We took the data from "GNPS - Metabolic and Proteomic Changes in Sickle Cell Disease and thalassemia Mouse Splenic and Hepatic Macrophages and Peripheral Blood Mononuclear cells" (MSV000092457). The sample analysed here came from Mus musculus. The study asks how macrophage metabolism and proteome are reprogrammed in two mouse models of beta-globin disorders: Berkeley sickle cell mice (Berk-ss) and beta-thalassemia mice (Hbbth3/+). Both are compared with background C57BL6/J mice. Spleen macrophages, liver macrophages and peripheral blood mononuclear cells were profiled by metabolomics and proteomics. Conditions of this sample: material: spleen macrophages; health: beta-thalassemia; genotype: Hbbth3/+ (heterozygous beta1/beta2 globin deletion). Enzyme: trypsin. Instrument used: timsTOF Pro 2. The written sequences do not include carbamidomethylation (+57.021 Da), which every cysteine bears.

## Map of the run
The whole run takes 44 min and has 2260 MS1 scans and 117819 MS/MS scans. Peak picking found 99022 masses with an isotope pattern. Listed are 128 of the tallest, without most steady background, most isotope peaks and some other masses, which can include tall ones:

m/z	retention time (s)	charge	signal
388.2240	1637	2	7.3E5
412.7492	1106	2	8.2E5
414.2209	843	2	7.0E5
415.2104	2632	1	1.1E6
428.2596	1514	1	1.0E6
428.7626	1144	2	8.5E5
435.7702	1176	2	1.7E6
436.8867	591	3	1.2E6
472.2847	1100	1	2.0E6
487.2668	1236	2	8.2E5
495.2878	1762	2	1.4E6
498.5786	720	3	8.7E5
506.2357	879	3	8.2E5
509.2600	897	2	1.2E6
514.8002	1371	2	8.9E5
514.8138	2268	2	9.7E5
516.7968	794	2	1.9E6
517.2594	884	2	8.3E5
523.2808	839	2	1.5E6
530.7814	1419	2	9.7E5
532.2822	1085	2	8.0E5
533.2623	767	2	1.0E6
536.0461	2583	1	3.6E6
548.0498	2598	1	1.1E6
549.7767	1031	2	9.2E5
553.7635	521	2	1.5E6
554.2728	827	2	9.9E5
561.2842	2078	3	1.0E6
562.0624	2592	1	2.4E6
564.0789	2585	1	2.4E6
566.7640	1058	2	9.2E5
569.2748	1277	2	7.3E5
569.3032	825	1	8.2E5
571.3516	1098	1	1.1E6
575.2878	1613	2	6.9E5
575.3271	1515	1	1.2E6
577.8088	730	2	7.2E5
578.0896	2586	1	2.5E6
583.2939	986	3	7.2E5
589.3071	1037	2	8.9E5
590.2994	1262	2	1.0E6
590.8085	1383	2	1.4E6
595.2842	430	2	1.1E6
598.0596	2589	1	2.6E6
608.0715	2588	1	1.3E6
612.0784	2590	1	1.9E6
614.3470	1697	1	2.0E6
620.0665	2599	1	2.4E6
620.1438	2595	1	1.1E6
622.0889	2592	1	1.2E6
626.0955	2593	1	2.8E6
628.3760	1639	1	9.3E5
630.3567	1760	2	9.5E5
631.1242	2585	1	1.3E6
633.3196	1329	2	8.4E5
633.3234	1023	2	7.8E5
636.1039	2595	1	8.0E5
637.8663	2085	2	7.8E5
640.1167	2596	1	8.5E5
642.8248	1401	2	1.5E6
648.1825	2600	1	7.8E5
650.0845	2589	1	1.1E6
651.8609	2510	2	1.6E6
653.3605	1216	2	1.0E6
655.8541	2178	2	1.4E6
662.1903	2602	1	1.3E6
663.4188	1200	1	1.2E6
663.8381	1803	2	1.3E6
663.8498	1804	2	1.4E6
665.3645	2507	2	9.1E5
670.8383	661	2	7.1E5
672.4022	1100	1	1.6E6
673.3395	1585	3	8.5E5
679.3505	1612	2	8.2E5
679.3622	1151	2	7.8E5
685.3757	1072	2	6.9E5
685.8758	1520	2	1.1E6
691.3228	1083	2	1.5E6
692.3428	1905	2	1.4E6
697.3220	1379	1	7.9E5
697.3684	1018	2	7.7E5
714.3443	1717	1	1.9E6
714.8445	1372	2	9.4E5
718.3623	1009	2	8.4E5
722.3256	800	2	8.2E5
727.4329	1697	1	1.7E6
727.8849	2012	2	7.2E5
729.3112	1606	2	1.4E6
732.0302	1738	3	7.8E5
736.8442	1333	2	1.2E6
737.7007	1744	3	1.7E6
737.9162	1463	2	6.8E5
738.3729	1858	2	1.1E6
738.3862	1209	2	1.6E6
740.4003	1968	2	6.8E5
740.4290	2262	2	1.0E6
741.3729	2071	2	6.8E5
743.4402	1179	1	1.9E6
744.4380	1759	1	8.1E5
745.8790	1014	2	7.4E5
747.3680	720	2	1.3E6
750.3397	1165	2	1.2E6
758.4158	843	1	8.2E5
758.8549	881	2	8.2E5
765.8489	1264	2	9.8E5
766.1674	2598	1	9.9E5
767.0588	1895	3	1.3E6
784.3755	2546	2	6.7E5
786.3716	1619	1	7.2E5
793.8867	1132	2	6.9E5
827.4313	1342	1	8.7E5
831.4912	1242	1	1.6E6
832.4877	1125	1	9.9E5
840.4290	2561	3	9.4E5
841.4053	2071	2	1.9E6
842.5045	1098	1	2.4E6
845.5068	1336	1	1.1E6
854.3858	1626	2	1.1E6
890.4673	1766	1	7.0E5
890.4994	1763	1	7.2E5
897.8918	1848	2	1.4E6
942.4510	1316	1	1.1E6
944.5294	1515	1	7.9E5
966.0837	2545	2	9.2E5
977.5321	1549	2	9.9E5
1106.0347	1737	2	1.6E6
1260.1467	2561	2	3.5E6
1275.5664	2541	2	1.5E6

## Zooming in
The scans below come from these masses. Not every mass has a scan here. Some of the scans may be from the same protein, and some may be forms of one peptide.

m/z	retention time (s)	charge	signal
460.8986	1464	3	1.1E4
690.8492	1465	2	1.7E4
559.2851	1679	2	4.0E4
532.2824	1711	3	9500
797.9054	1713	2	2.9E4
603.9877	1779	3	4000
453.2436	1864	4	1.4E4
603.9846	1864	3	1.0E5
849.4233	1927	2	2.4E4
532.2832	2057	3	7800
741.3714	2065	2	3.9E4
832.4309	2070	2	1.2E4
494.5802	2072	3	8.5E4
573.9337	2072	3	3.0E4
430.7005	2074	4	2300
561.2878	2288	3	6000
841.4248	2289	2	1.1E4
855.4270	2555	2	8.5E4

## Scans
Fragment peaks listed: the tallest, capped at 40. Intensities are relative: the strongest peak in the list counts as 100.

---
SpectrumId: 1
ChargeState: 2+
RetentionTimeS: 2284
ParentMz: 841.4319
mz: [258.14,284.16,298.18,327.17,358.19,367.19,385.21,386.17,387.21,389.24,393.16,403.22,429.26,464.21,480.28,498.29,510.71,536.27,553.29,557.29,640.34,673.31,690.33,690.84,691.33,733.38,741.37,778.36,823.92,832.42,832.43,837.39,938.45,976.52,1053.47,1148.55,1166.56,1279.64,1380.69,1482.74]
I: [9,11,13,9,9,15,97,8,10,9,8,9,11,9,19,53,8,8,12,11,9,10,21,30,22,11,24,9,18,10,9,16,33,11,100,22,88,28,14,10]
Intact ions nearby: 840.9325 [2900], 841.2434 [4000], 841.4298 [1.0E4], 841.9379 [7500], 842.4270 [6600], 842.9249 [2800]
Peptide call: SITTIIDTFHQYSR (near certain)
Assigned peaks: {"y5": 690.33, "y7": 938.45, "y8": 1053.47, "y9": 1166.56, "y10": 1279.64, "y11": 1380.69, "y12^2": 741.37, "b4": 403.22, "y5-17": 673.31, "y9-18": 1148.55, "b4-18": 385.21, "b5-18": 498.29, "precursor-18^2": 832.43}

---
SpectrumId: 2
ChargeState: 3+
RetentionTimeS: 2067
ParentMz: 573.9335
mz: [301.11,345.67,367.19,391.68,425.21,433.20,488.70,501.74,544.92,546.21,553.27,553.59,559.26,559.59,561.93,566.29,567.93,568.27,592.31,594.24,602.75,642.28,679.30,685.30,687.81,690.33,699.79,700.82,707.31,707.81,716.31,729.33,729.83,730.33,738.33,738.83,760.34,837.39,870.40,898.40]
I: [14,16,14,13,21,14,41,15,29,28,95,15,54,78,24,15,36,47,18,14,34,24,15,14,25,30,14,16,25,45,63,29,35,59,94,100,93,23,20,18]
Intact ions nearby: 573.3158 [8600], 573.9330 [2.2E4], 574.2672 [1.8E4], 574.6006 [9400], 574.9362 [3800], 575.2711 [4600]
Peptide call: SITTIIDTFHQYSR + a calcium ion in place of two protons (+37.947 Da) (site open) (very likely)
Assigned peaks: {"y3": 425.21, "y4": 553.27, "y5": 690.33, "y5^2": 345.67, "y6": 837.39, "y8^2": 546.21, "y9^2": 602.75, "y12^2": 760.34, "y13^3": 544.92, "b12^2": 729.83, "y9-17^2": 594.24, "y11-18^2": 700.82, "precursor-18^3": 567.93, "precursor-17^3": 568.27}

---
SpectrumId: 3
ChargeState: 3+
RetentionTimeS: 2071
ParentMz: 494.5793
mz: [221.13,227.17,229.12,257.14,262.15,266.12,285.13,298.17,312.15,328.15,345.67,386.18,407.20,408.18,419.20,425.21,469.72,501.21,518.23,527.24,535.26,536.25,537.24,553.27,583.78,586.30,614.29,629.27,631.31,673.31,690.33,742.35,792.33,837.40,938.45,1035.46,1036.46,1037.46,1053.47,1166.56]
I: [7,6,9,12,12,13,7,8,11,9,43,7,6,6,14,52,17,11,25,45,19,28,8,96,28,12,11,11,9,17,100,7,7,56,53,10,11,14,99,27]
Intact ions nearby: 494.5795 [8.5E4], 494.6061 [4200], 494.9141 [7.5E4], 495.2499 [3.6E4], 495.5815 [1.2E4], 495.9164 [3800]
Compared with scan 1, this peptide measures about 200.13 Da lighter. Shared peaks include scan 1's y5, y7, y8 and y9.
Peptide call: TTIIDTFHQYSR (near certain)
Assigned peaks: {"y2": 262.15, "y3": 425.21, "y4": 553.27, "y5": 690.33, "y5^2": 345.67, "y6": 837.40, "y6^2": 419.20, "y7": 938.45, "y7^2": 469.72, "y8": 1053.47, "y8^2": 527.24, "y9": 1166.56, "y9^2": 583.78, "y3-18": 407.20, "y3-17": 408.18, "y4-18": 535.26, "y4-17": 536.25, "y5-17": 673.31, "y8-18": 1035.46, "y8-18^2": 518.23, "y10-18^2": 631.31, "b3-18": 298.17, "internal II": 227.17, "internal ID": 229.12, "internal FH-28": 257.14, "internal HQ": 266.12, "internal FH": 285.13, "internal TFH": 386.18, "internal DTFH": 501.21, "y8-18+i": 1036.46, "y8-18+2i": 1037.46}

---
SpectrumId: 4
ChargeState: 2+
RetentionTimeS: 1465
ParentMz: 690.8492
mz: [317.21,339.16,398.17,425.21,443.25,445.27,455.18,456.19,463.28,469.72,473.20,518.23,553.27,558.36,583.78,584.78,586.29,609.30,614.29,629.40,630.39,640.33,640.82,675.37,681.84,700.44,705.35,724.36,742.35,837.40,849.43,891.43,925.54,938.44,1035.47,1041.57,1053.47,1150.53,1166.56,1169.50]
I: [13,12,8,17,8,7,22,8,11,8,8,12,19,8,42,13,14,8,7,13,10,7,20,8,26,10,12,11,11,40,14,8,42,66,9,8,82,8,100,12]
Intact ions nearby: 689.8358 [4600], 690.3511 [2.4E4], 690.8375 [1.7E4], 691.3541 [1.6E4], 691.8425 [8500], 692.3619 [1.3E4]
Against scan 3, this peptide measures about 101.03 Da lighter. The peaks in common include that scan's y3, y4, y6, y7, y7^2, y8, y9 and y9^2.
Peptide call: TIIDTFHQYSR (near certain)
Assigned peaks: {"y3": 425.21, "y4": 553.27, "y6": 837.40, "y7": 938.44, "y7^2": 469.72, "y8": 1053.47, "y9": 1166.56, "y9^2": 583.78, "y10^2": 640.33, "b4": 443.25, "y8-18^2": 518.23, "precursor-18^2": 681.84}

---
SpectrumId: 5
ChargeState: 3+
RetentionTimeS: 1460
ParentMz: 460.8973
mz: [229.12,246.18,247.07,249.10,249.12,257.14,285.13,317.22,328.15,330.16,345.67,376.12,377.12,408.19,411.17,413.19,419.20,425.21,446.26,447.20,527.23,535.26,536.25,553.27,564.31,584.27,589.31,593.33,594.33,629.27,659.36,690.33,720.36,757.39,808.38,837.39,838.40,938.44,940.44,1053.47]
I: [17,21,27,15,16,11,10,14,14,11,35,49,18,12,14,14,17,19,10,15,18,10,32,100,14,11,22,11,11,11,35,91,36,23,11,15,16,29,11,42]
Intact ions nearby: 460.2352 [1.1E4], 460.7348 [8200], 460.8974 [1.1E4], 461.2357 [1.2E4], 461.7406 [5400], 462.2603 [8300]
The same neutral mass as scan 4, in a different charge state and at about the same time. The peaks in common include scan 4's y3, y4, y6, y7 and y8.
Peptide call: TIIDTFHQYSR (near certain)
Assigned peaks: {"y3": 425.21, "y4": 553.27, "y5": 690.33, "y5^2": 345.67, "y6": 837.39, "y6^2": 419.20, "y7": 938.44, "y8": 1053.47, "y8^2": 527.23, "y3-17": 408.19, "y4-18": 535.26, "y4-17": 536.25, "internal ID": 229.12, "internal TF": 249.12, "internal FH-28": 257.14, "internal FH": 285.13, "internal FHQ": 413.19, "y6+i": 838.40}

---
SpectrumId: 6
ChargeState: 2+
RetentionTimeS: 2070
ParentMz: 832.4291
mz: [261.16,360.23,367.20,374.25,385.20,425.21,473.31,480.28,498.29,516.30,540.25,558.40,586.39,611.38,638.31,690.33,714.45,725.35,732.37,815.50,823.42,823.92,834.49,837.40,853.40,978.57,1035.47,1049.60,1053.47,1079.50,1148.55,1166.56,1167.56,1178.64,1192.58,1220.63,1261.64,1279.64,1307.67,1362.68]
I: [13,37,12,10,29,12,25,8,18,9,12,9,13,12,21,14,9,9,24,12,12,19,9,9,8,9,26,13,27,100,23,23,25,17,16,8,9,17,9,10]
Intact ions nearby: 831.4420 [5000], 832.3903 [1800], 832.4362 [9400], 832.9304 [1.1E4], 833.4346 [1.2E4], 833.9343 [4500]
Relative to scan 1, this peptide measures about 18.01 Da lighter. Shared peaks include that scan's y5, y8, y9 and y10. Shifted by that mass, divided by the ion's charge: that scan's b4 to 385.20, y11 to 1362.68, y12^2 to 732.37.
Peptide call: SITT[Dehydrated]IIDTFHQYSR (likely); else SIT[Dehydrated]TIIDTFHQYSR (long shot)
Too few site-determining ions to place the modification firmly.
Assigned peaks (top candidate): {"y3": 425.21, "y5": 690.33, "y6": 837.40, "y8": 1053.47, "y9": 1166.56, "y10": 1279.64, "y11": 1362.68, "y12^2": 732.37, "b4": 385.20, "b5": 498.29, "b6": 611.38, "y8-18": 1035.47, "y9-18": 1148.55, "y10-18": 1261.64, "b4-18": 367.20, "b5-18": 480.28, "precursor-18^2": 823.42, "precursor-17^2": 823.92, "y9+i": 1167.56}

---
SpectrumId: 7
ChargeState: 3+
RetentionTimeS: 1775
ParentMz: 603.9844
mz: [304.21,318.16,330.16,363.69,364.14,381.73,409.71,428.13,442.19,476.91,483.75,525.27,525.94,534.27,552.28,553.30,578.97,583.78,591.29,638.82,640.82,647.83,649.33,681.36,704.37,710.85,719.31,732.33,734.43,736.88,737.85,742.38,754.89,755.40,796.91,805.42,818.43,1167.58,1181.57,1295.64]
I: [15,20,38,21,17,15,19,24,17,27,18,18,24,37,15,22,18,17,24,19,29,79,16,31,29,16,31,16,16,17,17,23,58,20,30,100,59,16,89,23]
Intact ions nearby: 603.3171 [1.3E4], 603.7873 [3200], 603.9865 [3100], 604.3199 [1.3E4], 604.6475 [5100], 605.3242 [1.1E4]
Against scan 1, this peptide measures about 128.08 Da heavier. Shifted by that mass, divided by the ion's charge: that scan's y5 to 818.43 (y6 here), y8 to 1181.57 (y9 here), y12^2 to 805.42 (y13^2 here).
Peptide call: SITTIIDTFHQYSRK (near certain)
Assigned peaks: {"y4": 553.30, "y5": 681.36, "y6": 818.43, "y6^2": 409.71, "y9": 1181.57, "y9^2": 591.29, "y10^2": 647.83, "y11^2": 704.37, "y12^2": 754.89, "y13^2": 805.42, "b12^2": 710.85, "y8-17^2": 525.27, "y10-18^2": 638.82, "y13-17^2": 796.91, "internal IDT": 330.16}

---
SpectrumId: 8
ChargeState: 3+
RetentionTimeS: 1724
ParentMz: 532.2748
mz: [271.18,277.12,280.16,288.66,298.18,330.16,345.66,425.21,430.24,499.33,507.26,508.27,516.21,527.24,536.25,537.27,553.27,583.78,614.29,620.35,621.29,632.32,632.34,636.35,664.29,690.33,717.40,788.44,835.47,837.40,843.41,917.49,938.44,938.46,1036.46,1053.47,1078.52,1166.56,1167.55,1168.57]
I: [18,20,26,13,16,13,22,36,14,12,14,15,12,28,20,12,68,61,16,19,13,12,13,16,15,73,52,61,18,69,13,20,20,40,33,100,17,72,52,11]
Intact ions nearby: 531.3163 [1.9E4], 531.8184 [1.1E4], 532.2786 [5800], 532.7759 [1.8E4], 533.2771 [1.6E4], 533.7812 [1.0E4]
Compared with scan 1, the neutral mass is about 87.05 Da lighter. The peaks in common include that scan's y5, y7, y8 and y9.
Peptide call: ITTIIDTFHQYSR (near certain)
Assigned peaks: {"y3": 425.21, "y4": 553.27, "y5": 690.33, "y5^2": 345.66, "y6": 837.40, "y7": 938.46, "y8": 1053.47, "y8^2": 527.24, "y9": 1166.56, "y9^2": 583.78, "y4-17": 536.25, "y8-17": 1036.46, "b3-18": 298.18}

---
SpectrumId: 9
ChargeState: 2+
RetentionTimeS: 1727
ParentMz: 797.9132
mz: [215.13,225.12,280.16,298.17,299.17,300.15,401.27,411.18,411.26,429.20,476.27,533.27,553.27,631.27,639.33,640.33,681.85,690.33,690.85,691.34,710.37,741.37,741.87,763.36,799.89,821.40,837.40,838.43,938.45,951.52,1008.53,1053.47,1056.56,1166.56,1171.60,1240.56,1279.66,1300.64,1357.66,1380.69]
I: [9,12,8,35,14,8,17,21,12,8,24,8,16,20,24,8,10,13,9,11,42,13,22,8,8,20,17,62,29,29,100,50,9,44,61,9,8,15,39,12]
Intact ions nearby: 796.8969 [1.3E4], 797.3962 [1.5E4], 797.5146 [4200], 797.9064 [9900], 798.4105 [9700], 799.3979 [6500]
Same neutral mass as scan 8, at another charge and at about the same time. The peaks in common include scan 8's y4, y5, y6, y7, y8 and y9.
Peptide call: ITTIIDTFHQYSR (near certain)
Assigned peaks: {"y4": 553.27, "y5": 690.33, "y6": 837.40, "y7": 938.45, "y8": 1053.47, "y9": 1166.56, "y10": 1279.66, "y10^2": 640.33, "y11": 1380.69, "y11^2": 690.85, "y12^2": 741.37, "y11-18^2": 681.85, "b3-18": 298.17, "b4-18": 411.26, "y11^2+i": 691.34, "y12^2+i": 741.87}

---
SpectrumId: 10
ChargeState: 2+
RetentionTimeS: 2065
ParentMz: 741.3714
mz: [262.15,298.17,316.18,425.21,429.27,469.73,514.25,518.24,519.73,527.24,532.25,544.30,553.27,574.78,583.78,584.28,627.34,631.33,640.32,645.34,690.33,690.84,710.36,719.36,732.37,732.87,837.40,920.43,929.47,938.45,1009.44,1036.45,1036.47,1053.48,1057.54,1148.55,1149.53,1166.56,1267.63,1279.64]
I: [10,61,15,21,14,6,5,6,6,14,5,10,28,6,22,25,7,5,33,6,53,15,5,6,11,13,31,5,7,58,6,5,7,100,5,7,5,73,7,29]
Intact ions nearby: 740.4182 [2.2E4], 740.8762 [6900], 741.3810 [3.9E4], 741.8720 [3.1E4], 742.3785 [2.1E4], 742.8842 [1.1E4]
The same neutral mass as scan 3, in a different charge state and at about the same time. Shared peaks include scan 3's y5, y6, y7, y7^2, y8, y8^2, y9 and y9^2.
Peptide call: TTIIDTFHQYSR (near certain)
Assigned peaks: {"y2": 262.15, "y3": 425.21, "y4": 553.27, "y5": 690.33, "y6": 837.40, "y7": 938.45, "y7^2": 469.73, "y8": 1053.48, "y8^2": 527.24, "y9": 1166.56, "y9^2": 583.78, "y10": 1279.64, "y10^2": 640.32, "y11^2": 690.84, "b3": 316.18, "b4": 429.27, "b5": 544.30, "b6": 645.34, "b8": 929.47, "b9": 1057.54, "y7-18": 920.43, "y8-17": 1036.45, "y8-18^2": 518.24, "y9-18": 1148.55, "y9-17": 1149.53, "y9-18^2": 574.78, "y10-18^2": 631.33, "b3-18": 298.17, "b6-18": 627.34, "precursor-18^2": 732.37, "precursor-17^2": 732.87, "y9^2+i": 584.28}

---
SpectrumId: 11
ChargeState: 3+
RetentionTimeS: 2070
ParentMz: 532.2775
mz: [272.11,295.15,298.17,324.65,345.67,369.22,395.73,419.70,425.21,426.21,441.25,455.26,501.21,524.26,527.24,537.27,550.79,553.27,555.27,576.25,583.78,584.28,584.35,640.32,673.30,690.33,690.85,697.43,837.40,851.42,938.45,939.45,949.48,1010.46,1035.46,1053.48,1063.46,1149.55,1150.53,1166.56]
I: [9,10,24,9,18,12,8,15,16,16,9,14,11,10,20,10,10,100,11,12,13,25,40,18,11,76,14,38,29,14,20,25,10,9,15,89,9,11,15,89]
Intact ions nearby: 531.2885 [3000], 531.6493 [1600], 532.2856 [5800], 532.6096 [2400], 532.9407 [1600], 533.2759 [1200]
Same neutral mass as scan 9, in a different charge state, but 6 min later. Recurring here: scan 9's y4, y5, y6, y7, y8, y9, y10^2 and y11^2.
Peptide call: ITTIIDTFHQYSR (near certain)
Assigned peaks: {"y3": 425.21, "y4": 553.27, "y5": 690.33, "y5^2": 345.67, "y6": 837.40, "y7": 938.45, "y8": 1053.48, "y8^2": 527.24, "y9": 1166.56, "y9^2": 583.78, "y10^2": 640.32, "y11^2": 690.85, "y5-17": 673.30, "y8-18": 1035.46, "y9-17": 1149.55, "b3-18": 298.17, "internal DTFH": 501.21, "internal FHQY": 576.25}

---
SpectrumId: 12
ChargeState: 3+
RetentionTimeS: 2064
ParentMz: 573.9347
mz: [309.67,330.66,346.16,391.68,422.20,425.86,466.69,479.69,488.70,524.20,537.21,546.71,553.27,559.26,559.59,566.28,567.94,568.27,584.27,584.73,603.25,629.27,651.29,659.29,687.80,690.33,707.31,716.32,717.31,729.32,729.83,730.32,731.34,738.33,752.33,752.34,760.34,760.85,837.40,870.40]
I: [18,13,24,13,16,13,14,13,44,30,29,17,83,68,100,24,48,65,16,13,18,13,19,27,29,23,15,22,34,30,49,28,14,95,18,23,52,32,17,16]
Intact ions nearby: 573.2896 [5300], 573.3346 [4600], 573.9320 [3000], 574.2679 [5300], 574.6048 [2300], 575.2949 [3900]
Peptide call: SITTIIDTFHQYSR, carrying a calcium ion in place of two protons (+37.947 Da) at an undetermined site (toss-up)
Assigned peaks: {"y4": 553.27, "y5": 690.33, "y6": 837.40, "y10^2": 659.29, "y12^2": 760.34, "b10^2": 584.27, "b12^2": 729.83, "y8-18^2": 537.21, "precursor-18^3": 567.94, "precursor-17^3": 568.27}

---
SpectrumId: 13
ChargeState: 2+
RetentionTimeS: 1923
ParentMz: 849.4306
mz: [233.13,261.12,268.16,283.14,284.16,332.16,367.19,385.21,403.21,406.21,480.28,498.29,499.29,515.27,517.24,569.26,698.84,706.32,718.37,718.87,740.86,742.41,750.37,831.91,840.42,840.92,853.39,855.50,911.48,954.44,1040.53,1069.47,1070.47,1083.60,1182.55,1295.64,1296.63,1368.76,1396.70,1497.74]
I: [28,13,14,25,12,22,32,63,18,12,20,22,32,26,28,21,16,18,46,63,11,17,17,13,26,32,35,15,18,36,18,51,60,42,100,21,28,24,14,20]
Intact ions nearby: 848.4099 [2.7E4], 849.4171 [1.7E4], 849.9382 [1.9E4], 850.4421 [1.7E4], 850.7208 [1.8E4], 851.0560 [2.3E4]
Peptide call: SITTIIDTFH[Oxidation]QYSR (long shot)
Assigned peaks: {"y5": 706.32, "y6": 853.39, "y7": 954.44, "y8": 1069.47, "y9": 1182.55, "y10": 1295.64, "y11": 1396.70, "y11^2": 698.84, "y12": 1497.74, "b4": 403.21, "y12-17^2": 740.86, "b3-18": 284.16, "b4-18": 385.21, "b5-18": 498.29, "precursor-18^2": 840.42, "precursor-17^2": 840.92, "y8+i": 1070.47}

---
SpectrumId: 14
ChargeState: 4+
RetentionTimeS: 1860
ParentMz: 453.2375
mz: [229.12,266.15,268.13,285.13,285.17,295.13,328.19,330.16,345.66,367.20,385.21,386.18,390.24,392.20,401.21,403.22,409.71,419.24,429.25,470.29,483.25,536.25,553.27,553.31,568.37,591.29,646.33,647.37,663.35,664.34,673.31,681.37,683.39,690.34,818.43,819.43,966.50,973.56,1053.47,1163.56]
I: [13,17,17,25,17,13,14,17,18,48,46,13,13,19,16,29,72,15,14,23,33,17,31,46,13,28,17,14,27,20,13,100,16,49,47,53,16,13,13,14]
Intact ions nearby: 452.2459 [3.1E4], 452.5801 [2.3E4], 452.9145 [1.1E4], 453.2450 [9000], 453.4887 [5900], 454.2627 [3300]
Same neutral mass as scan 7, in a different charge state. The peaks in common include that scan's y4, y5, y6, y6^2 and y9^2.
Peptide call: SITTIIDTFHQYSRK (near certain)
Assigned peaks: {"y3": 390.24, "y4": 553.31, "y5": 681.37, "y6": 818.43, "y6^2": 409.71, "y7^2": 483.25, "y9^2": 591.29, "b4": 403.22, "y5-18": 663.35, "y5-17": 664.34, "y9-18": 1163.56, "b4-18": 385.21, "internal ID": 229.12, "internal FH": 285.13, "internal TFH": 386.18}

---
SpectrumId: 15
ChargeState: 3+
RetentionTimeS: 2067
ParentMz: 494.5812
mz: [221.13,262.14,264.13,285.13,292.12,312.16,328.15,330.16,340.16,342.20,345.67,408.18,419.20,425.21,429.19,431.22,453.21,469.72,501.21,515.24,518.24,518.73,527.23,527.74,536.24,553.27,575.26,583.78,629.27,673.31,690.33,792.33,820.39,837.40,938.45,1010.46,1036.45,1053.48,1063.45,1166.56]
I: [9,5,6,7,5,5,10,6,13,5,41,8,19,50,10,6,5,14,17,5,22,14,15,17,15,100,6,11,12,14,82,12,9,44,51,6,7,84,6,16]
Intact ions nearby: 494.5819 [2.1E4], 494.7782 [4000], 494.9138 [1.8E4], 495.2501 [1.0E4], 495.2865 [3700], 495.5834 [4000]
The same precursor as scan 3 and at about the same time. The peaks in common include that scan's y6, y6^2, y7, y7^2, y8, y8^2, y9 and y9^2.
Peptide call: TTIIDTFHQYSR (near certain)
Assigned peaks: {"y3": 425.21, "y4": 553.27, "y5": 690.33, "y5^2": 345.67, "y6": 837.40, "y6^2": 419.20, "y7": 938.45, "y7^2": 469.72, "y8": 1053.48, "y8^2": 527.23, "y9": 1166.56, "y9^2": 583.78, "y3-17": 408.18, "y4-17": 536.24, "y5-17": 673.31, "y6-17": 820.39, "y8-17": 1036.45, "y8-18^2": 518.24, "y8-17^2": 518.73, "y9-17^2": 575.26, "internal FH": 285.13, "internal IDT": 330.16, "internal HQY": 429.19, "internal DTFH": 501.21, "y8^2+i": 527.74}

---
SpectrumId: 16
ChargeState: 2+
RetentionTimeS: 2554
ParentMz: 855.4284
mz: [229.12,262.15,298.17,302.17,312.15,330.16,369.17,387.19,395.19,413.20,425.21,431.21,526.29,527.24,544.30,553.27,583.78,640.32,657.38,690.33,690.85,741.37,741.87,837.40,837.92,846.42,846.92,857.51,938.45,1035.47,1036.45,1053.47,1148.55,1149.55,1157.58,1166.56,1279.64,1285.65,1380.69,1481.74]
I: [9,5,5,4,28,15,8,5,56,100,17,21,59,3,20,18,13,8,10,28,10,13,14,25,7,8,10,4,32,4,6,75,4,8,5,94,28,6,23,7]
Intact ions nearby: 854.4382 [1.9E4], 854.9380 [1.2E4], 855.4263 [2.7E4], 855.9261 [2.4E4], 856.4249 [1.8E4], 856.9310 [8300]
Against scan 1, this peptide measures about 27.99 Da heavier. The peaks in common include scan 1's y5, y7, y8, y9, y10, y11 and y12^2. Shifted by that mass: that scan's b4 to 431.21.
Peptide call: [Formyl]-SITTIIDTFHQYSR (very likely)
Assigned peaks: {"y2": 262.15, "y3": 425.21, "y4": 553.27, "y5": 690.33, "y6": 837.40, "y7": 938.45, "y8": 1053.47, "y8^2": 527.24, "y9": 1166.56, "y9^2": 583.78, "y10": 1279.64, "y10^2": 640.32, "y11": 1380.69, "y11^2": 690.85, "y12": 1481.74, "y12^2": 741.37, "b2": 229.12, "b3": 330.16, "b4": 431.21, "b5": 544.30, "b6": 657.38, "b10": 1157.58, "b11": 1285.65, "y8-18": 1035.47, "y8-17": 1036.45, "y9-18": 1148.55, "b3-18": 312.15, "b4-18": 413.20, "b5-18": 526.29, "a3": 302.17, "precursor-18^2": 846.42, "precursor-17^2": 846.92, "y12^2+i": 741.87}

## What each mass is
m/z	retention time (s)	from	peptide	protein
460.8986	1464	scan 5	TIIDTFHQYSR	S100a9
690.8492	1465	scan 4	TIIDTFHQYSR	S100a9
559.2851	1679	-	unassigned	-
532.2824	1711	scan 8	ITTIIDTFHQYSR	S100a9
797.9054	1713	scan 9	ITTIIDTFHQYSR	S100a9
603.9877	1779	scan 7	SITTIIDTFHQYSRK	S100a9
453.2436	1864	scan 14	SITTIIDTFHQYSRK	S100a9
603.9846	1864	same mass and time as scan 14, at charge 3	SITTIIDTFHQYSRK	S100a9
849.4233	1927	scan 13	SITTIIDTFH[Oxidation]QYSR (only a guess)	S100a9, if the peptide is right
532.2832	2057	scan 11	ITTIIDTFHQYSR	S100a9
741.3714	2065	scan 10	TTIIDTFHQYSR	S100a9
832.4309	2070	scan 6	SITT[Dehydrated]IIDTFHQYSR (site uncertain)	S100a9
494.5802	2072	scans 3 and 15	TTIIDTFHQYSR	S100a9
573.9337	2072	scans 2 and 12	SITTIIDTFHQYSR with a calcium ion in place of two protons (+37.947 Da) (unlocalised)	S100a9
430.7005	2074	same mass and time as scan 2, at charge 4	SITTIIDTFHQYSR + a calcium ion in place of two protons (+37.947 Da) (site open)	S100a9
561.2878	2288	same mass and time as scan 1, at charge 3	SITTIIDTFHQYSR	S100a9
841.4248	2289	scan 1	SITTIIDTFHQYSR	S100a9
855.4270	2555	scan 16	[Formyl]-SITTIIDTFHQYSR	S100a9

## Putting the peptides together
- Scans 1, 2, 3, 4, 5, 6, 7, 8, 9, 10, 11, 14, 15 and 16: 5 peptides of Protein S100-A9 (S100a9, P31725). These scans cover residues 12-26 of its 113 residues. Scans 12 and 13 may belong here too.